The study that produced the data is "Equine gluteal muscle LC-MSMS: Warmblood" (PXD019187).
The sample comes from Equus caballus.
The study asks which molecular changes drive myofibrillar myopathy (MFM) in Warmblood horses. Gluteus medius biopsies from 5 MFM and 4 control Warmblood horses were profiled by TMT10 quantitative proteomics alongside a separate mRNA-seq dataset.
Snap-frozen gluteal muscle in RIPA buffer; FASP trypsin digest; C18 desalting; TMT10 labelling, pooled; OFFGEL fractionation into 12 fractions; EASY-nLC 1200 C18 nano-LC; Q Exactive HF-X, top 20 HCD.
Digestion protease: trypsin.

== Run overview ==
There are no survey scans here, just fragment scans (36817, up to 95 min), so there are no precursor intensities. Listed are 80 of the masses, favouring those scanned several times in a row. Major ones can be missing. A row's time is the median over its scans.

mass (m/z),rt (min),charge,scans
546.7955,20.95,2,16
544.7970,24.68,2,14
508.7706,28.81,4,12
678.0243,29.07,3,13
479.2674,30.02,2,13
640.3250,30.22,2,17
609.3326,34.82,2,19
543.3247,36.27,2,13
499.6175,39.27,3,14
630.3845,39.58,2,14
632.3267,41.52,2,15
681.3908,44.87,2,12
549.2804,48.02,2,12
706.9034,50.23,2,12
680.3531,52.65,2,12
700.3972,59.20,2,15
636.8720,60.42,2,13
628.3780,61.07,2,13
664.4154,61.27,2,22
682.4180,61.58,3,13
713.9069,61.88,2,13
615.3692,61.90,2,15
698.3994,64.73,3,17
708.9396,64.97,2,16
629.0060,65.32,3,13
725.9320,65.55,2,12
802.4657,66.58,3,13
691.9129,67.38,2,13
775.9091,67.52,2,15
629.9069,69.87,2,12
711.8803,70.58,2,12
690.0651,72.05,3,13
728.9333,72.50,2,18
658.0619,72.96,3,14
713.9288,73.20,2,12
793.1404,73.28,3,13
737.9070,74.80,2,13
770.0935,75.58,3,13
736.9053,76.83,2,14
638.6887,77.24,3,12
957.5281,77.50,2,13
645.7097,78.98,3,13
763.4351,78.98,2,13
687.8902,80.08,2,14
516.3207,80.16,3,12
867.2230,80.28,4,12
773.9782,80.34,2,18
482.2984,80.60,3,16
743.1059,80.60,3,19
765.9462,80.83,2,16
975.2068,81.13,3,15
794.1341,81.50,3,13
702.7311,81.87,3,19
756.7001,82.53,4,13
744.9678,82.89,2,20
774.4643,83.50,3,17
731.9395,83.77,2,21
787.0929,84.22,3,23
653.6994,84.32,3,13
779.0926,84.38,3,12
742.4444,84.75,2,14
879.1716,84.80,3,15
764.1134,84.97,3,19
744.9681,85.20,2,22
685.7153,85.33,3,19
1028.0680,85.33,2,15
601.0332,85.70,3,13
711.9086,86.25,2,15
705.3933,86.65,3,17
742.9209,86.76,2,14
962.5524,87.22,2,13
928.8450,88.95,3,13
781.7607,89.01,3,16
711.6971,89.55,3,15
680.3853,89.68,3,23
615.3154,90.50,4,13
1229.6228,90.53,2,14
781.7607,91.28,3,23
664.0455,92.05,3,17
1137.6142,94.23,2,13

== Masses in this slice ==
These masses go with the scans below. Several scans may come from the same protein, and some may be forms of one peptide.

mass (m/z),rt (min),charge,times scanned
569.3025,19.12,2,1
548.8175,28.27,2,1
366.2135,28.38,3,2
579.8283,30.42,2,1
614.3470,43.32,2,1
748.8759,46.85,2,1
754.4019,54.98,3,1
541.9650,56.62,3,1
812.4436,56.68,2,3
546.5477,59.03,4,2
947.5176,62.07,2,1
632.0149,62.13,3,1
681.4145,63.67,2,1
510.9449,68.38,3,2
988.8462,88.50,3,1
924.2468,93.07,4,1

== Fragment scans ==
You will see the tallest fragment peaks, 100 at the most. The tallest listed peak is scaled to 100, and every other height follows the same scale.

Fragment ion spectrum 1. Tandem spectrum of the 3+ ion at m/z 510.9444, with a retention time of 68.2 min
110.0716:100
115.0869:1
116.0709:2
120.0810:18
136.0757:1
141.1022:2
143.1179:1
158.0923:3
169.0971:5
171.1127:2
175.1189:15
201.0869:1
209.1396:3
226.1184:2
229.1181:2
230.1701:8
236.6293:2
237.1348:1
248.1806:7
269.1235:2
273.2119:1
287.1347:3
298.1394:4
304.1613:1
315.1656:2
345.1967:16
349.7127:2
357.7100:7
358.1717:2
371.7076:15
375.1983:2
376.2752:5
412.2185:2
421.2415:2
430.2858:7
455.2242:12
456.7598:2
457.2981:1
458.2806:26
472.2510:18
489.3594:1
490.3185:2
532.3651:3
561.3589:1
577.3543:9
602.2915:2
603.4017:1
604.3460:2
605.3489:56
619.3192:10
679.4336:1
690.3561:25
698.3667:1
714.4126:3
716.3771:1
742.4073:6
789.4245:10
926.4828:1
Fragment assignments:
imm(H)	110.07
imm(F)	120.08
int(PA-CO)	141.10
int(VA-CO)	143.12
y1-NH3	158.09
int(PA)	169.10
int(VA)	171.11
y1	175.12
int(AE)	201.09
int(HV-CO)	209.14
tag ion	230.17
y4++	236.63
int(HV)	237.13
y2-NH3	287.13
int(PAE)	298.14
y2	304.16
b1	345.20
y3-NH3	358.17
b4++	371.71
y3	375.20
b5++	421.24
a2	430.29
y4-NH3	455.22
b6++	456.76
b2	458.28
y4	472.25
a3	577.35
y5-NH3	602.29
b3	605.35
y5	619.32
y6	690.36
a4	714.41
b4	742.41
y7	789.42
y8	926.48
Best candidate: [TMT6plex]-DIFHVAFPAER
How sure: almost certain

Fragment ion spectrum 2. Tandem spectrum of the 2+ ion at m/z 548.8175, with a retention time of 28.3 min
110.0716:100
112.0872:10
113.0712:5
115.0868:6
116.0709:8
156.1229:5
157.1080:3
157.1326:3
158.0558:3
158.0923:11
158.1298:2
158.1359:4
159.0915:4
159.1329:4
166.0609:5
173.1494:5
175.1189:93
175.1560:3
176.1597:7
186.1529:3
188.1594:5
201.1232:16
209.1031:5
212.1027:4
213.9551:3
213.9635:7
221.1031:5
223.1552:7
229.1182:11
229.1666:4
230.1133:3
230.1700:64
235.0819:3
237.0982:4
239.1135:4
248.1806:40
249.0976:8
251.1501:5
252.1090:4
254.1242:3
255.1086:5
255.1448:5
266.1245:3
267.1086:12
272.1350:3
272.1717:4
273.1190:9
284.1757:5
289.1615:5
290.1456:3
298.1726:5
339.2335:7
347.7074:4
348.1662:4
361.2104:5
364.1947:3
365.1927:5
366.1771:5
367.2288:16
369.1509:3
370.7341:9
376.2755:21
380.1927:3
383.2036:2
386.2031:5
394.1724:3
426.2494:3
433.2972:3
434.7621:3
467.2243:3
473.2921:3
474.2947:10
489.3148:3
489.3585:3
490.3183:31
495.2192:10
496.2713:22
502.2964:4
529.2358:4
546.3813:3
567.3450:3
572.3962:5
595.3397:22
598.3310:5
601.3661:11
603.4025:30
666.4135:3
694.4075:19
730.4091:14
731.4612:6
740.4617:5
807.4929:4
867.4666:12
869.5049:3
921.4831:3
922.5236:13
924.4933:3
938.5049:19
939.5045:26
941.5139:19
Fragment assignments:
imm(H)	110.07
imm(R-NH3)	112.09
y1-H2O	157.11
y1-NH3	158.09
y1	175.12
tag ion	230.17
y2-H2O	272.14
y2-NH3	273.12
y2	290.15
a1	339.23
b4++	347.71
b1	367.23
y3-NH3	386.20
b2	496.27
y4	502.30
a3	567.35
b3	595.34
y5	601.37
a4	666.41
b4	694.41
y6	730.41
b5	807.49
b6	922.52
Best candidate: [TMT6plex]-HEVVLDR
How sure: almost certain

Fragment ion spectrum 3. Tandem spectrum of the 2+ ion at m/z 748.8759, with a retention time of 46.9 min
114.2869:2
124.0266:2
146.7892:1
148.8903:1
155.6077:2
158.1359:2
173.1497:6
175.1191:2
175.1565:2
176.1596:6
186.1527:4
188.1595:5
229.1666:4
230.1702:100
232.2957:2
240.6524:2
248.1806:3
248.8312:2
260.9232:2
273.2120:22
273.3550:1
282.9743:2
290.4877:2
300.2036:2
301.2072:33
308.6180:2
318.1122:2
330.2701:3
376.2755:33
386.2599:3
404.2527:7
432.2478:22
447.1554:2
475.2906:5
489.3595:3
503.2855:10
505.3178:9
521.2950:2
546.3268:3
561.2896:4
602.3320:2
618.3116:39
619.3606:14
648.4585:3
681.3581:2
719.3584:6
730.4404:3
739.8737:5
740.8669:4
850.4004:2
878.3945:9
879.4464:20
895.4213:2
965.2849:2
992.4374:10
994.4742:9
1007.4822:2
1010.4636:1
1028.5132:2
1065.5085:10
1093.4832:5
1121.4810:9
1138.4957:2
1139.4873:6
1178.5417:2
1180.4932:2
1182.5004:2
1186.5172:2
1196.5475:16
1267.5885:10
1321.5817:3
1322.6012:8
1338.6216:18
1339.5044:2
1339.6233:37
Fragment assignments:
tag ion	230.17
a1	273.21
b1	301.21
int(MAD)	318.11
y1	376.28
a2	404.25
b2	432.25
int(MADE)	447.16
a3	475.29
b3	503.29
y2	505.32
y3-NH3	602.33
b4	618.31
y3	619.36
prec-H2O++	739.87
a6	850.40
b6	878.39
y5	879.45
b7	992.44
y6	994.47
y7	1065.51
a8	1093.48
b8	1121.48
y8-H2O	1178.54
y8	1196.55
Best candidate: [TMT6plex]-AMADEMNEK[TMT6plex]
How sure: almost certain

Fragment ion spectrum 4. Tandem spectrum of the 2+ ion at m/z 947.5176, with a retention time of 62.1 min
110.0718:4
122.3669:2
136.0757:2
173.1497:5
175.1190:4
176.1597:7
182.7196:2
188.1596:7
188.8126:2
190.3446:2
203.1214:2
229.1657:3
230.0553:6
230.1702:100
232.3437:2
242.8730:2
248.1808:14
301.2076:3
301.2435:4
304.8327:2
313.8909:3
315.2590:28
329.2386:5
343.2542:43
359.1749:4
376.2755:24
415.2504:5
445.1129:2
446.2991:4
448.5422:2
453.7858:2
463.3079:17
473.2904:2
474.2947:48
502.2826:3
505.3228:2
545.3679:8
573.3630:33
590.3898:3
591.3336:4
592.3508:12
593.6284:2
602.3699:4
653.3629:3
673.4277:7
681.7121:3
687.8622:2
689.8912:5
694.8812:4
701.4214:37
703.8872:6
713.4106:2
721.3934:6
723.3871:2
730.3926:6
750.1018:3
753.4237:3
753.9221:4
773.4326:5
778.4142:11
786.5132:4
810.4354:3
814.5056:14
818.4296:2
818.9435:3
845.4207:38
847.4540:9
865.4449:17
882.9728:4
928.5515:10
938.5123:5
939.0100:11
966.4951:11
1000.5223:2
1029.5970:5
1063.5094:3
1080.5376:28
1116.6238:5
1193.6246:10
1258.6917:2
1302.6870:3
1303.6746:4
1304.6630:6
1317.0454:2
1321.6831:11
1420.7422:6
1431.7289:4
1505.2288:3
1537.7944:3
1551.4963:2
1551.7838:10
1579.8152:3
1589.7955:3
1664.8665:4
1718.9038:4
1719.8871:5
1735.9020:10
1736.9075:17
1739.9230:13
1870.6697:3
Fragment assignments:
tag ion	230.17
a1	315.26
b1	343.25
int(MVQ)	359.17
y1	376.28
a2	446.30
y2	463.31
b2	474.29
a3	545.37
b3	573.36
y3	592.35
a4	673.43
b4	701.42
y4	721.39
y5	778.41
a5	786.51
b5	814.51
y6	865.44
b6	928.55
prec-H2O++	938.51
prec-NH3++	939.01
y7	966.50
b7	1029.60
y8-NH3	1063.51
y8	1080.54
b8	1116.62
y9	1193.62
b10	1302.69
y10-H2O	1303.67
y10-NH3	1304.66
y10	1321.68
y11	1420.74
b11	1431.73
y12	1551.78
Best candidate: [TMT6plex]-IMVQINTSGEESK[TMT6plex]
How sure: almost certain

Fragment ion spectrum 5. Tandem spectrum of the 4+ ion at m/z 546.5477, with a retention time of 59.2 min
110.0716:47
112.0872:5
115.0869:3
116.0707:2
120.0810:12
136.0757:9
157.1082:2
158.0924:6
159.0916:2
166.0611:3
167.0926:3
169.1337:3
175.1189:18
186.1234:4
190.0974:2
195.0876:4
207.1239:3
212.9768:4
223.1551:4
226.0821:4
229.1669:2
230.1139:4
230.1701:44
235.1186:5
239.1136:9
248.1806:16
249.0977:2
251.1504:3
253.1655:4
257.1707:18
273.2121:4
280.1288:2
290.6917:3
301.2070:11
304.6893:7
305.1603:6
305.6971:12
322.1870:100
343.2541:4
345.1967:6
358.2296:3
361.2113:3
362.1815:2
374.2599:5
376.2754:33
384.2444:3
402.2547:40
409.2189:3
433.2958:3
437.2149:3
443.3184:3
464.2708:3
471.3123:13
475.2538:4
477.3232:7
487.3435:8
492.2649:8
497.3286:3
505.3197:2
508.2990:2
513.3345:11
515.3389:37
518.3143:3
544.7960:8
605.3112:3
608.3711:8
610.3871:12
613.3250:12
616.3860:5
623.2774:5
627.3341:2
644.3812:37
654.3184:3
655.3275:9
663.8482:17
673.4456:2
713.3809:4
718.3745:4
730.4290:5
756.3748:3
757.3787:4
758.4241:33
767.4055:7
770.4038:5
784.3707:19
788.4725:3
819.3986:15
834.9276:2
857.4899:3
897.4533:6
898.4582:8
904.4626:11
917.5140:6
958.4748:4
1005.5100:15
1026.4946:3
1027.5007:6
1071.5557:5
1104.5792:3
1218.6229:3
Fragment assignments:
imm(H)	110.07
imm(R-NH3)	112.09
imm(F)	120.08
y1-H2O	157.11
y1-NH3	158.09
y1	175.12
int(HL-CO)	223.16
tag ion	230.17
int(TH)	239.11
int(HL)	251.15
a1	273.21
b1	301.21
y2-NH3	305.16
y2	322.19
a2	374.26
b2-H2O	384.24
b2	402.25
y10+++	409.22
y3	437.21
a3	487.34
b3-H2O	497.33
int(THLR)	508.30
b3	515.34
y9++	544.80
y10++	613.33
a4	616.39
y5	623.28
b4	644.38
y11++	663.85
y12++	713.38
a5	730.43
b5	758.42
y13++	770.40
y7	819.40
y14++	834.93
b6	857.49
y8-NH3	958.47
y9-NH3	1071.56
Best candidate: [TMT6plex]-ATLENVTHLRPVGEDFR
How sure: almost certain
Likely also present: [TMT6plex]-DFYELEPHK[TMT6plex] (3+, m/z 545.96): y1 376.28, b2 492.26, y2 513.33, y3 610.39, b3 655.33, b4 784.37, b5 897.45, b6 1026.49

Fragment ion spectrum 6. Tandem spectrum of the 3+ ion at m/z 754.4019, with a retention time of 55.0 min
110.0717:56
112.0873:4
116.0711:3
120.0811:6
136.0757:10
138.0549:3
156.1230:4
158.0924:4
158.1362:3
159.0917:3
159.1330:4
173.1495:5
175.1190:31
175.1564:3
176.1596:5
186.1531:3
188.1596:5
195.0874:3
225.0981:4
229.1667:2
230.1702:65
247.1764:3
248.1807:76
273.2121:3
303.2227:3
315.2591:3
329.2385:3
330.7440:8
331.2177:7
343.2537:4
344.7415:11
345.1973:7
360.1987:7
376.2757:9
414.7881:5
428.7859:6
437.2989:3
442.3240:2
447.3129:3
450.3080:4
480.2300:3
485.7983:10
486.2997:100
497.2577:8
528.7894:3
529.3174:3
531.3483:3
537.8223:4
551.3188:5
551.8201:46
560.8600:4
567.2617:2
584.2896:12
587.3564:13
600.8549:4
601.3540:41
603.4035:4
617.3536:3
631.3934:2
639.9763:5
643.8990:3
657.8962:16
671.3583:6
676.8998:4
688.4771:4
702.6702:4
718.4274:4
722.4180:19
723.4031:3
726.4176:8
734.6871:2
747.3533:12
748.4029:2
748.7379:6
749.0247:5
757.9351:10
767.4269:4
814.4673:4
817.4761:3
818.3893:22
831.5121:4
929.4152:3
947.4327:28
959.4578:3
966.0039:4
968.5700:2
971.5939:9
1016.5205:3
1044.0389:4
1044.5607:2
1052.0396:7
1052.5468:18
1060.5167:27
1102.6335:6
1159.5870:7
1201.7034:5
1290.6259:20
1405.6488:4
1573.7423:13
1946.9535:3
Fragment assignments:
imm(H)	110.07
imm(R-NH3)	112.09
imm(Y)	136.08
y1-NH3	158.09
y1	175.12
int(HG)	195.09
int(SH)	225.10
tag ion	230.17
a1	303.22
b1	331.22
b2++	344.74
y3	360.20
b4++	428.79
y4-NH3	480.23
b5++	486.30
y4	497.26
b6++	551.82
y5-NH3	567.26
y5	584.29
b7++	601.35
b8++	657.90
b2	688.48
b9++	722.42
y6	747.35
prec-H2O+++	748.40
prec-NH3+++	748.74
b10++	757.94
y7	818.39
y8-H2O	929.42
y8	947.43
y15++	966.00
b5	971.59
y9	1060.52
b6	1102.63
y10	1159.59
b7	1201.70
y11	1290.63
y12	1405.65
y14	1573.74
Best candidate: [TMT6plex]-TK[TMT6plex]PADMVIEAYSHGQR
How sure: almost certain

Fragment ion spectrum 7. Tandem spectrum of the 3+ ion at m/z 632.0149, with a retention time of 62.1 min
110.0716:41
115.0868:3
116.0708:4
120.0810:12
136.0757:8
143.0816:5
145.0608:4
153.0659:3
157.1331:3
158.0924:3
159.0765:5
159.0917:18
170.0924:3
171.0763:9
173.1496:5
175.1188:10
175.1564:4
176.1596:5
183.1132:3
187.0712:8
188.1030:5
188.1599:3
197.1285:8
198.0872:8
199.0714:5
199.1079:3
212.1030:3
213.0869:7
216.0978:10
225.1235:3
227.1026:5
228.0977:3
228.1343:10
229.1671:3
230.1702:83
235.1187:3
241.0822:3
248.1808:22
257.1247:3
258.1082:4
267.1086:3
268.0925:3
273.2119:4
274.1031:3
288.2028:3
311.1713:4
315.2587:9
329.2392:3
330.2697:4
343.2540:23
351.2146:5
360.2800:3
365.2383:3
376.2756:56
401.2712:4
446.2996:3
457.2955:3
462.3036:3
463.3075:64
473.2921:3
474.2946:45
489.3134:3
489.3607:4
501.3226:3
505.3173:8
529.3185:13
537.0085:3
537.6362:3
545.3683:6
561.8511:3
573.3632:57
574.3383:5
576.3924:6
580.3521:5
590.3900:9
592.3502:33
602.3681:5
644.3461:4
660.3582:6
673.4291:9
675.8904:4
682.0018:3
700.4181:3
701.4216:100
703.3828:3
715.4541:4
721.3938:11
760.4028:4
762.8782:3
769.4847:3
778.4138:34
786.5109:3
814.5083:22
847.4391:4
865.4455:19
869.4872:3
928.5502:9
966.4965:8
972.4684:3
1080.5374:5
Same neutral mass as scan 4, at another charge and at about the same time. Recurring here: scan 4's y1, y2, y3, y4, y5, y6, y7 and y8.
Fragment assignments:
int(SG)	145.06
int(GE-CO)	159.08
int(GE)	187.07
int(NT-CO)	188.10
int(NT-H2O)	198.09
int(NT)	216.10
int(VQ)	228.13
tag ion	230.17
int(SGE)	274.10
a1	315.26
b1	343.25
y1	376.28
a2	446.30
y2	463.31
b2	474.29
a3	545.37
b3	573.36
y3-H2O	574.34
y3	592.35
a4	673.43
b4	701.42
y4-H2O	703.38
y4	721.39
y5-H2O	760.40
y5	778.41
a5	786.51
b5	814.51
y6-H2O	847.44
y6	865.45
b6	928.55
y7	966.50
y8	1080.54
Best candidate: [TMT6plex]-IMVQINTSGEESK[TMT6plex]
How sure: almost certain

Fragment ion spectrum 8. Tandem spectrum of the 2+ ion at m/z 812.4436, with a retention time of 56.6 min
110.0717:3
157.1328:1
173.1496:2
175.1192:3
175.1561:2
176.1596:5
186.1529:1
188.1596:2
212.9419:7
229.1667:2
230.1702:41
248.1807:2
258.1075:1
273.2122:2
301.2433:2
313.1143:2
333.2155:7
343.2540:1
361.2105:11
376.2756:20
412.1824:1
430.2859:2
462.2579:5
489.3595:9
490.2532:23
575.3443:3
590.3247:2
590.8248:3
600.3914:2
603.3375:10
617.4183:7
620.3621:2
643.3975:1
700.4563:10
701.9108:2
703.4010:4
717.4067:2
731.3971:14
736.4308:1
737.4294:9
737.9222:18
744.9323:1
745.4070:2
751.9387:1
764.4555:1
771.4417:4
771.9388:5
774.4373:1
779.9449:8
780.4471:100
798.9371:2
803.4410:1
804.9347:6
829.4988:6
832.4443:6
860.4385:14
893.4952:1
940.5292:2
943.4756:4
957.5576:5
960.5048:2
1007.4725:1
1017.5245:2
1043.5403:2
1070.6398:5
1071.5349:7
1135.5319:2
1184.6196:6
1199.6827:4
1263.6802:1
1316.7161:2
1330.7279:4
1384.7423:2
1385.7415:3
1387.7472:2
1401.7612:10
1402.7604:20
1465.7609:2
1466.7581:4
Fragment assignments:
tag ion	230.17
a1	333.22
b1	361.21
y1	376.28
a2	462.26
y2	489.36
b2	490.25
a3	575.34
y3-NH3	600.39
b3	603.34
y3	617.42
y4-CH4SO	700.46
a4	703.40
b4	731.40
y4	764.46
prec-CH4SO++	780.45
prec-H2O++	803.44
y5-CH4SO	829.50
a5	832.44
b5	860.44
y5	893.50
b6-CH4SO	943.48
y6-CH4SO	957.56
b6	1007.47
y7-CH4SO	1070.64
b7-CH4SO	1071.53
b7	1135.53
b8-CH4SO	1184.62
y8-CH4SO	1199.68
y8	1263.68
Best candidate: [TMT6plex]-MEIQEM[Oxidation]QLK[TMT6plex]
How sure: about even
Could also be: [TMT6plex]-MELQEM[Oxidation]QLK[TMT6plex] (about even)
I/L variants: identical fragment masses.

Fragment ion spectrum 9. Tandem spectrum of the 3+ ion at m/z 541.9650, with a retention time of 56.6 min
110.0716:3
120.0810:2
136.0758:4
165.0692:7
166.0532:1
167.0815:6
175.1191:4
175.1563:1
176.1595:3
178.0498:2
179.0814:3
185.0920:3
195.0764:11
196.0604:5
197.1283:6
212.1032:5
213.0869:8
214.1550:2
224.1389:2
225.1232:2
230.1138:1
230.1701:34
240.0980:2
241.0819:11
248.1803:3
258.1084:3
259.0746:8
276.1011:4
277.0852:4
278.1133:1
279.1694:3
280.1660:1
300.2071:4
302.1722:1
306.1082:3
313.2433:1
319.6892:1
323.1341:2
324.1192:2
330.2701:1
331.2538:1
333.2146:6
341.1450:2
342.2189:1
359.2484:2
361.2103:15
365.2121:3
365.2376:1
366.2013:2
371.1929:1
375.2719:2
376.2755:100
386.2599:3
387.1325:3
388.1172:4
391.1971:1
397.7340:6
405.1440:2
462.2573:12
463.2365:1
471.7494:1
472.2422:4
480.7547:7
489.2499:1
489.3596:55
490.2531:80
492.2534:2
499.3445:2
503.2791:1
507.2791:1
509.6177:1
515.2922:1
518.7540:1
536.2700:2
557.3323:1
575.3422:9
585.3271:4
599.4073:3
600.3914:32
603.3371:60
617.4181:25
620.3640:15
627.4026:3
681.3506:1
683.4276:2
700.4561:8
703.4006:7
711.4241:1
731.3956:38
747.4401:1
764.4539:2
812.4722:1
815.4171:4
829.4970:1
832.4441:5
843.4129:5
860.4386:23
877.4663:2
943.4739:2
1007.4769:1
Fragment assignments:
int(QE-CO)	230.11
tag ion	230.17
int(QE-H2O)	240.10
int(QE)	258.11
int(EM[Oxidation]-H2O)	259.07
int(M[Oxidation]Q)	276.10
int(EM[Oxidation])	277.09
a1	333.21
y1-NH3	359.25
b1	361.21
int(EIQ)	371.19
y1	376.28
int(QEM[Oxidation]-H2O)	387.13
int(QEM[Oxidation])	405.14
a2	462.26
b2-H2O	472.24
y2	489.36
b2	490.25
a3	575.34
b3-H2O	585.33
y3-H2O	599.41
y3-NH3	600.39
b3	603.34
y3	617.42
y4-CH4SO	700.46
a4	703.40
b4	731.40
y4	764.45
y5-CH4SO	829.50
a5	832.44
b5-NH3	843.41
b5	860.44
b6-CH4SO	943.47
b6	1007.48
Best candidate: [TMT6plex]-MEIQEM[Oxidation]QLK[TMT6plex]
How sure: about even
Could also be: [TMT6plex]-MELQEM[Oxidation]QLK[TMT6plex] (about even)
I/L variants: identical fragment masses.

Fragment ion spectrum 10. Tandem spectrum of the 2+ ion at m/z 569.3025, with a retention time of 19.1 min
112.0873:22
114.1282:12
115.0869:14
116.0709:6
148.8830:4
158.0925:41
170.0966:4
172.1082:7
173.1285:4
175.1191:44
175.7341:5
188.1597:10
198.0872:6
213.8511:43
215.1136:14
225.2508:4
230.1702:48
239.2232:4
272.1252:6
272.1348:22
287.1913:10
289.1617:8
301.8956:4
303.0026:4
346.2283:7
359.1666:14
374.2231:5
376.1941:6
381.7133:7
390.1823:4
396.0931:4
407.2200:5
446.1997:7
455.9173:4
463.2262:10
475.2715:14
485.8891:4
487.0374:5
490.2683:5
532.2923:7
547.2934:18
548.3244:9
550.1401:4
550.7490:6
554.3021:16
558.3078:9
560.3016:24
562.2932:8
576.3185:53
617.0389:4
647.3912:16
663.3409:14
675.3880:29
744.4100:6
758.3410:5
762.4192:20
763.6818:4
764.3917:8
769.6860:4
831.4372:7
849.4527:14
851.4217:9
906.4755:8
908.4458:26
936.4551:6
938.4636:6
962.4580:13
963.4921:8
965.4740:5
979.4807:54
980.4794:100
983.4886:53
Fragment assignments:
imm(R-NH3)	112.09
y1-NH3	158.09
y1	175.12
y2-NH3	215.11
tag ion	230.17
y3-NH3	272.13
b1	287.19
y3	289.16
a2	346.23
y4-NH3	359.17
b2	374.22
y4	376.19
y5-NH3	446.20
y5	463.23
b3	475.27
a4	548.32
b4-H2O	558.31
prec-H2O++	560.30
y6	562.29
b4	576.32
a5	647.39
y7	663.34
b5	675.39
b6-H2O	744.41
b6	762.42
y8	764.39
b7-H2O	831.44
b7	849.45
y9	851.42
b8	906.48
b9	963.49
Best candidate: [TMT6plex]-GSTTVSSGGR
How sure: almost certain

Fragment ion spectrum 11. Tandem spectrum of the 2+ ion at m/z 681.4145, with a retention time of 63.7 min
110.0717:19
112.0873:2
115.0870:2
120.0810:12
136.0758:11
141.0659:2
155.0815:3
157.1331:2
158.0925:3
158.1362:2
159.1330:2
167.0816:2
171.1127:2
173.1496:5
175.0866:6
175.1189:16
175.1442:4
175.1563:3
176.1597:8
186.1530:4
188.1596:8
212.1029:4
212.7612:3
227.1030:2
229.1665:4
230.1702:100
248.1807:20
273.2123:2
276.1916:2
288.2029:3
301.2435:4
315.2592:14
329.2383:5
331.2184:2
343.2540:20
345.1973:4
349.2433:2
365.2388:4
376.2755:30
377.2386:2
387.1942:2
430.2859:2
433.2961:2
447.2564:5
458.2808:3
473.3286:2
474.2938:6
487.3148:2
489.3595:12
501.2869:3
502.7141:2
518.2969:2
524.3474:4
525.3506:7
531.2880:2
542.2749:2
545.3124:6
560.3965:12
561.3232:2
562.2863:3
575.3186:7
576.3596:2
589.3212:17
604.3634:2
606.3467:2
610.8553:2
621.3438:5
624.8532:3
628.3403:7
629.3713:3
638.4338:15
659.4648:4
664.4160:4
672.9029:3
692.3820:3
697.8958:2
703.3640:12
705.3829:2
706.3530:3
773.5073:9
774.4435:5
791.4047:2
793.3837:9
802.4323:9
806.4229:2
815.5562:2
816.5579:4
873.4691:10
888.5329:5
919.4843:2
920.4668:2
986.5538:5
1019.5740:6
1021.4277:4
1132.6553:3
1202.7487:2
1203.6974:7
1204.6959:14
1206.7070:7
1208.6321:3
Fragment assignments:
tag ion	230.17
a1	315.26
b1	343.25
y1	376.28
b2	474.29
y2	489.36
y7-H2O++	501.29
y3	560.40
a3	561.32
b3	589.32
y4	659.46
prec-NH3++	672.90
b4	703.36
y5	773.51
a5	774.44
b5	802.43
b6	873.47
y6	888.53
b7	986.55
y7	1019.57
Best candidate: [TMT6plex]-LMDNVALK[TMT6plex]
How sure: almost certain

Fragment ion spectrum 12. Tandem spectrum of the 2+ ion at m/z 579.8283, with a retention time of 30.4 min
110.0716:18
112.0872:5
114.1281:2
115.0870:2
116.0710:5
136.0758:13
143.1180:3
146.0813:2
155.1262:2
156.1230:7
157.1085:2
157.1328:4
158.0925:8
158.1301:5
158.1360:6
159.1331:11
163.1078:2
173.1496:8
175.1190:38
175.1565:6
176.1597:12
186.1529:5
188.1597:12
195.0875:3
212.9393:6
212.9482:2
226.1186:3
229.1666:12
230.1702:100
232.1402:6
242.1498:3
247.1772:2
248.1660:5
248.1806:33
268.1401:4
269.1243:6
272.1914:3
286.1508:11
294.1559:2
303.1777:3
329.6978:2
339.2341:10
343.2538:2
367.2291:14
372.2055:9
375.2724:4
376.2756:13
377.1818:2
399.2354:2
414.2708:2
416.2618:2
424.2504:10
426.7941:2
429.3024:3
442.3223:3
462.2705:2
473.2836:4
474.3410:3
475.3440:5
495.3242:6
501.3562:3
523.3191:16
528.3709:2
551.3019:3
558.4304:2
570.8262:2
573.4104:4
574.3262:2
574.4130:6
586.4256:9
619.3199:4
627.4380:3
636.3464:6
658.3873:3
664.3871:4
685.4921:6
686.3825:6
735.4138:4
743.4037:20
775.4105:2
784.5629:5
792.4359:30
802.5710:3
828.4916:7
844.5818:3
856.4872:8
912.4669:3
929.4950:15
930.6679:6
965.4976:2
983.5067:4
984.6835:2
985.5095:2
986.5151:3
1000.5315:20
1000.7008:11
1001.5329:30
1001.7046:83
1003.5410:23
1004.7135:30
Fragment assignments:
imm(H)	110.07
imm(R-NH3)	112.09
imm(Y)	136.08
y1-H2O	157.11
y1-NH3	158.09
y1	175.12
tag ion	230.17
y2-NH3	286.15
y2	303.18
a1	339.23
b1	367.23
b5++	372.21
int(GVYG)	377.18
y3-NH3	399.24
y3	416.26
b2	424.25
y4	473.28
a3	495.32
b3	523.32
prec-H2O++	570.83
y5-NH3	619.32
y5	636.35
a4	658.39
b4	686.38
y6	735.41
b5	743.40
y7-NH3	775.41
y7	792.44
a6	828.49
b6	856.49
Best candidate: [TMT6plex]-HGVYGLQR
How sure: almost certain

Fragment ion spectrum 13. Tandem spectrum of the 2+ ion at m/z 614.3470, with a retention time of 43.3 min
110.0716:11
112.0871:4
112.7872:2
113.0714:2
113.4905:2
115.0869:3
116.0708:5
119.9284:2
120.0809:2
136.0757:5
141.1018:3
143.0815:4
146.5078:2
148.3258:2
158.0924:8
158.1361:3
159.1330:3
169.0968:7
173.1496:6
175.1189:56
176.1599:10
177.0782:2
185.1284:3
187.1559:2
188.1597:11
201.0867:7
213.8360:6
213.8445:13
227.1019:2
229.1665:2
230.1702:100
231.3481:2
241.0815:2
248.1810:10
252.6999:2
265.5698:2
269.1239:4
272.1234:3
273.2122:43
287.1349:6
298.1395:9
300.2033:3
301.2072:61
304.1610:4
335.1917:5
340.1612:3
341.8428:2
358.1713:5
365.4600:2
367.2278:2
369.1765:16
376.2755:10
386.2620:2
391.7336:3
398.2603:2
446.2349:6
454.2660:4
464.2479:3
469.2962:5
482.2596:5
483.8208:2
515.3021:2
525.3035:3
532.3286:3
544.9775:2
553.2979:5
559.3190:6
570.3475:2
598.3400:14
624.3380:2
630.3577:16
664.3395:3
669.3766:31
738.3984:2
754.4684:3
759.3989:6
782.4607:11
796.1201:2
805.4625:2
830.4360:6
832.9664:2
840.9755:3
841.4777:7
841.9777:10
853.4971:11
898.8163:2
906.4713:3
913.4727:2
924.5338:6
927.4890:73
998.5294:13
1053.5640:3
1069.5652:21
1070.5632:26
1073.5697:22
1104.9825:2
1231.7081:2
Fragment assignments:
imm(R-NH3)	112.09
int(AA-CO)	115.09
int(PA-CO)	141.10
int(AA)	143.08
y1-NH3	158.09
int(PA)	169.10
y1	175.12
int(AL)	185.13
int(AE)	201.09
tag ion	230.17
int(AEA)	272.12
a1	273.21
y2-NH3	287.13
int(PAE)	298.14
b1	301.21
y2	304.16
y3-NH3	358.17
int(PAEA)	369.18
b2	398.26
y4	446.23
y9++	464.25
b3	469.30
int(PAEAL)	482.26
int(PAEALA)	553.30
y5	559.32
a4	570.35
b4	598.34
y6	630.36
b5	669.38
a6	754.47
y7	759.40
b6	782.46
y8	830.44
b7	853.50
b8	924.53
y9	927.49
Best candidate: [TMT6plex]-APAEALAAER
How sure: almost certain

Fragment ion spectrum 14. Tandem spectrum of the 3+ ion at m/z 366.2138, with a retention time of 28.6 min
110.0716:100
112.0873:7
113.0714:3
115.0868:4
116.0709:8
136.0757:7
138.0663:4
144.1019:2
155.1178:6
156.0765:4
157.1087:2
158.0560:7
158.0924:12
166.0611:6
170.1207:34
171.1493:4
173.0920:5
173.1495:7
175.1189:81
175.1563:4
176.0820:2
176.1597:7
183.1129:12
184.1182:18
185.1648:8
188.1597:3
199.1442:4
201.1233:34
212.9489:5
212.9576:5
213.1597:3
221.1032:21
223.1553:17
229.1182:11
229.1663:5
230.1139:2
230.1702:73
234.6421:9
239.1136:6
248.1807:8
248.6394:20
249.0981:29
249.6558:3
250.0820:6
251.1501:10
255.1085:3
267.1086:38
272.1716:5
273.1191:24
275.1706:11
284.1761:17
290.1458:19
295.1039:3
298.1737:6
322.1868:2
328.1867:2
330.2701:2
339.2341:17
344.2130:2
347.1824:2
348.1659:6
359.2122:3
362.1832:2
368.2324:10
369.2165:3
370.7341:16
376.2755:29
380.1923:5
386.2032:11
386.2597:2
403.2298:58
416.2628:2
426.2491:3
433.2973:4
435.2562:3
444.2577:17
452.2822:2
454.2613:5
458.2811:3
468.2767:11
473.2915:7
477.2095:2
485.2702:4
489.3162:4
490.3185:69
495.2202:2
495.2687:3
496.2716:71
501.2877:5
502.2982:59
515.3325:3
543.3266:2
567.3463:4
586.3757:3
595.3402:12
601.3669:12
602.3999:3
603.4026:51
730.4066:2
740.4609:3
Same neutral mass as scan 2, in a different charge state and at about the same time. Shared peaks include that scan's b2, b3, y1, y2, y4, y5 and y6.
Fragment assignments:
imm(H)	110.07
imm(R-NH3)	112.09
y1-H2O	157.11
y1-NH3	158.09
int(VV-CO)	171.15
y1	175.12
b1++	184.12
int(VL-CO)	185.16
int(VV)	199.14
y5+++	201.12
int(VL)	213.16
int(EV)	229.12
tag ion	230.17
b2++	248.64
y2-NH3	273.12
y2	290.15
b3++	298.17
int(EVV)	328.19
a1	339.23
y3-NH3	386.20
y3	403.23
a2	468.28
y4-NH3	485.27
b2	496.27
y4	502.30
a3	567.35
b3	595.34
y5	601.37
y6	730.41
Best candidate: [TMT6plex]-HEVVLDR
How sure: almost certain

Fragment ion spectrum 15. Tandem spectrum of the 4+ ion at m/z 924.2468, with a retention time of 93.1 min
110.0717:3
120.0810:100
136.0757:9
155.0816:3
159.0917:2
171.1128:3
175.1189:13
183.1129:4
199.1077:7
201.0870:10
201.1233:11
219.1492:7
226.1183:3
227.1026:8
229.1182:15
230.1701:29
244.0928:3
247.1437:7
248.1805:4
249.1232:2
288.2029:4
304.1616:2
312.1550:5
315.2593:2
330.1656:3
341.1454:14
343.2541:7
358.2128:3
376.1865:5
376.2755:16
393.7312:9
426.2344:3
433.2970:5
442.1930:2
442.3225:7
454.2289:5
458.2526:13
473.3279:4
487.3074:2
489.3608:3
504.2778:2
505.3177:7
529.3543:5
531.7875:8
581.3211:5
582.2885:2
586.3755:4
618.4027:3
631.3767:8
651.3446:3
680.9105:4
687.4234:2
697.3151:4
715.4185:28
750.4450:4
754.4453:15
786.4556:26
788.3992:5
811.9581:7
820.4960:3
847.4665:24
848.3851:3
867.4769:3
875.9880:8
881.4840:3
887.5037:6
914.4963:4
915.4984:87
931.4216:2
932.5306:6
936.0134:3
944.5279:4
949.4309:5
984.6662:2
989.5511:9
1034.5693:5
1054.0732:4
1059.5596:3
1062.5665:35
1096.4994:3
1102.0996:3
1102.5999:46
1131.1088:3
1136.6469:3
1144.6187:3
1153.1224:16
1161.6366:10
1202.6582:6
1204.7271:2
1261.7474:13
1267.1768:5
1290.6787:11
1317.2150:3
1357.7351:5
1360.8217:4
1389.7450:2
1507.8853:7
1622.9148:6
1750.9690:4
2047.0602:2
Fragment assignments:
imm(F)	120.08
int(TP-CO)	171.11
y1	175.12
int(VT-H2O)	183.11
int(TP)	199.11
int(EA)	201.09
int(VT)	201.12
int(FV-CO)	219.15
int(PE)	227.10
int(VE)	229.12
tag ion	230.17
int(EN)	244.09
int(FV)	247.14
int(FT)	249.12
y2	304.16
int(EVT-H2O)	312.16
a1	315.26
int(EVT)	330.17
int(PEN)	341.15
b1	343.25
int(EFV)	376.19
int(TPEN)	442.19
b2	442.32
int(PENL)	454.23
y4	504.28
b3	529.35
int(PENLQ)	582.29
b4	586.38
y9++	631.38
y5	651.34
y10++	680.91
a5	687.42
int(PENLQD)	697.32
b5	715.42
y11++	754.45
b6	786.46
y12++	811.96
y7	847.47
y13-NH3++	867.48
y13++	875.99
a7	887.50
b7	915.50
y14++	932.53
y15++	989.55
a8	1034.57
y16++	1054.07
b8	1062.57
y17++	1102.60
y18-NH3++	1144.62
y18++	1153.12
b9	1161.64
y19++	1202.66
y8	1204.73
y9	1261.75
y20++	1267.18
b10	1290.68
y10	1360.82
b11	1389.75
y11	1507.89
y12	1622.91
y13	1750.97
Best candidate: [TMT6plex]-IVSGEAEFVEVTPENLQDFVGK[TMT6plex]PVFTVER
How sure: almost certain

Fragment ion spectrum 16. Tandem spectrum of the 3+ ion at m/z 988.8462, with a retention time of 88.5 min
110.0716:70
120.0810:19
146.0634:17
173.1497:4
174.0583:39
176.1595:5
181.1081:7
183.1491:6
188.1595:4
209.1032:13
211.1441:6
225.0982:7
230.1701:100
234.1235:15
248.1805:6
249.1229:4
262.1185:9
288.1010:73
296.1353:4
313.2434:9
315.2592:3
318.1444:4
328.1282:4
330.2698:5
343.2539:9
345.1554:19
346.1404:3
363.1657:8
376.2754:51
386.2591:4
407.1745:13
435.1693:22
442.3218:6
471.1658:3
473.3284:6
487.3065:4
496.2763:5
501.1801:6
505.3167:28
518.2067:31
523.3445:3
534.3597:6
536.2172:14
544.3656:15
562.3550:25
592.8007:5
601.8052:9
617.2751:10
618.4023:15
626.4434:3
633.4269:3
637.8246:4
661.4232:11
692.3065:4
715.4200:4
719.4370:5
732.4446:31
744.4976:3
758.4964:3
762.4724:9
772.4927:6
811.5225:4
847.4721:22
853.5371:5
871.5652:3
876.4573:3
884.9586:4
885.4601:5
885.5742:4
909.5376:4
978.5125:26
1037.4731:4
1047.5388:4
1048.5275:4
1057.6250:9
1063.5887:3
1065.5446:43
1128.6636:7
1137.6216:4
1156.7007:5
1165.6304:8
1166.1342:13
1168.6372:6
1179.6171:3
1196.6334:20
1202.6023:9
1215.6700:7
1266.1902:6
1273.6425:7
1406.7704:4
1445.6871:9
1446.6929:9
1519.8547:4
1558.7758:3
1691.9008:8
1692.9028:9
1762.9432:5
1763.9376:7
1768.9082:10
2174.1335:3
Fragment assignments:
imm(H)	110.07
imm(F)	120.08
a1	146.06
b1	174.06
int(AH-CO)	181.11
int(PL-CO)	183.15
int(AH)	209.10
int(PL)	211.14
int(HS)	225.10
tag ion	230.17
int(NF-CO)	234.12
int(FT)	249.12
int(NF)	262.12
b2	288.10
int(AHS)	296.14
int(NFT-H2O)	345.16
int(NFT)	363.17
y1	376.28
a3	407.17
b3	435.17
int(HSMD)	471.17
y2-H2O	487.31
int(PLLGD)	496.28
y2	505.32
b4-H2O	518.21
b4	536.22
int(GFK[TMT6plex])	562.36
y8-H2O++	592.80
y8++	601.81
b5-H2O	617.28
y3	618.40
int(VGFK[TMT6plex])	661.42
b6	692.31
y4-NH3	715.42
y4	732.44
y5	847.47
y14++	884.96
y14++ isotope	885.46
y6	978.51
y7-H2O	1047.54
y7-NH3	1048.53
y15++	1063.59
y7	1065.54
y17++	1165.63
y17++ isotope	1166.13
a8	1168.64
b8-NH3	1179.62
b8	1196.63
y8	1202.60
y9	1273.64
b10	1406.77
y11	1445.69
y11 isotope	1446.69
b11	1519.85
y12	1558.78
b13	1691.90
b13 isotope	1692.90
b14	1762.94
b14 isotope	1763.94
y14	1768.91
Best candidate: [Acetyl]-MNFTVGFK[TMT6plex]PLLGDAHSMDNLEK[TMT6plex]
How sure: almost certain

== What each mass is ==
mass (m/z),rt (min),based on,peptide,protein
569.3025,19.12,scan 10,[TMT6plex]-GSTTVSSGGR,TRIM54
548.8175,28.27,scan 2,[TMT6plex]-HEVVLDR,TRIM54
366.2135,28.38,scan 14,[TMT6plex]-HEVVLDR,TRIM54
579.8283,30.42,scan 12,[TMT6plex]-HGVYGLQR,TRIM54
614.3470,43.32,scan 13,[TMT6plex]-APAEALAAER,LONP1
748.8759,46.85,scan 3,[TMT6plex]-AMADEMNEK[TMT6plex],CAV1
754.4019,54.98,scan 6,[TMT6plex]-TK[TMT6plex]PADMVIEAYSHGQR,PLPBP
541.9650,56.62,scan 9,[TMT6plex]-MEIQEM[Oxidation]QLK[TMT6plex] (I or L uncertain),TPM2
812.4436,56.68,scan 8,[TMT6plex]-MEIQEM[Oxidation]QLK[TMT6plex] (I or L uncertain),TPM2
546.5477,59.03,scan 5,[TMT6plex]-ATLENVTHLRPVGEDFR,CZIB
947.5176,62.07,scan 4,[TMT6plex]-IMVQINTSGEESK[TMT6plex],PLPBP
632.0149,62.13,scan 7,[TMT6plex]-IMVQINTSGEESK[TMT6plex],PLPBP
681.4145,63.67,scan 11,[TMT6plex]-LMDNVALK[TMT6plex],CZIB
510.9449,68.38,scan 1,[TMT6plex]-DIFHVAFPAER,LONP1
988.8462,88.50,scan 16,[Acetyl]-MNFTVGFK[TMT6plex]PLLGDAHSMDNLEK[TMT6plex],TRIM54
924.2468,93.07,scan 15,[TMT6plex]-IVSGEAEFVEVTPENLQDFVGK[TMT6plex]PVFTVER,LONP1

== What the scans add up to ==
- Scans 1, 13 and 15: 3 peptides of Lon protease homolog, mitochondrial (LONP1, A0A9L0SRM0). These scans cover residues 708-736 and 922-942 of its 942 residues.
- Scans 2, 10, 12, 14 and 16: 4 peptides of Tripartite motif-containing protein 54 (TRIM54, F6ULR5). These scans cover residues 1-22, 75-84 and 92-106 of its 375 residues.
- Scans 4, 6 and 7: 2 peptides of Pyridoxal phosphate homeostasis protein (PLPBP, A0A3Q2HLY4). These scans cover residues 39-54 and 132-144 of its 266 residues.
- Scans 5 and 11: 2 peptides of CXXC motif containing zinc binding protein (CZIB, A0A9L0RKL4). These scans cover residues 10-26 and 48-55 of its 160 residues.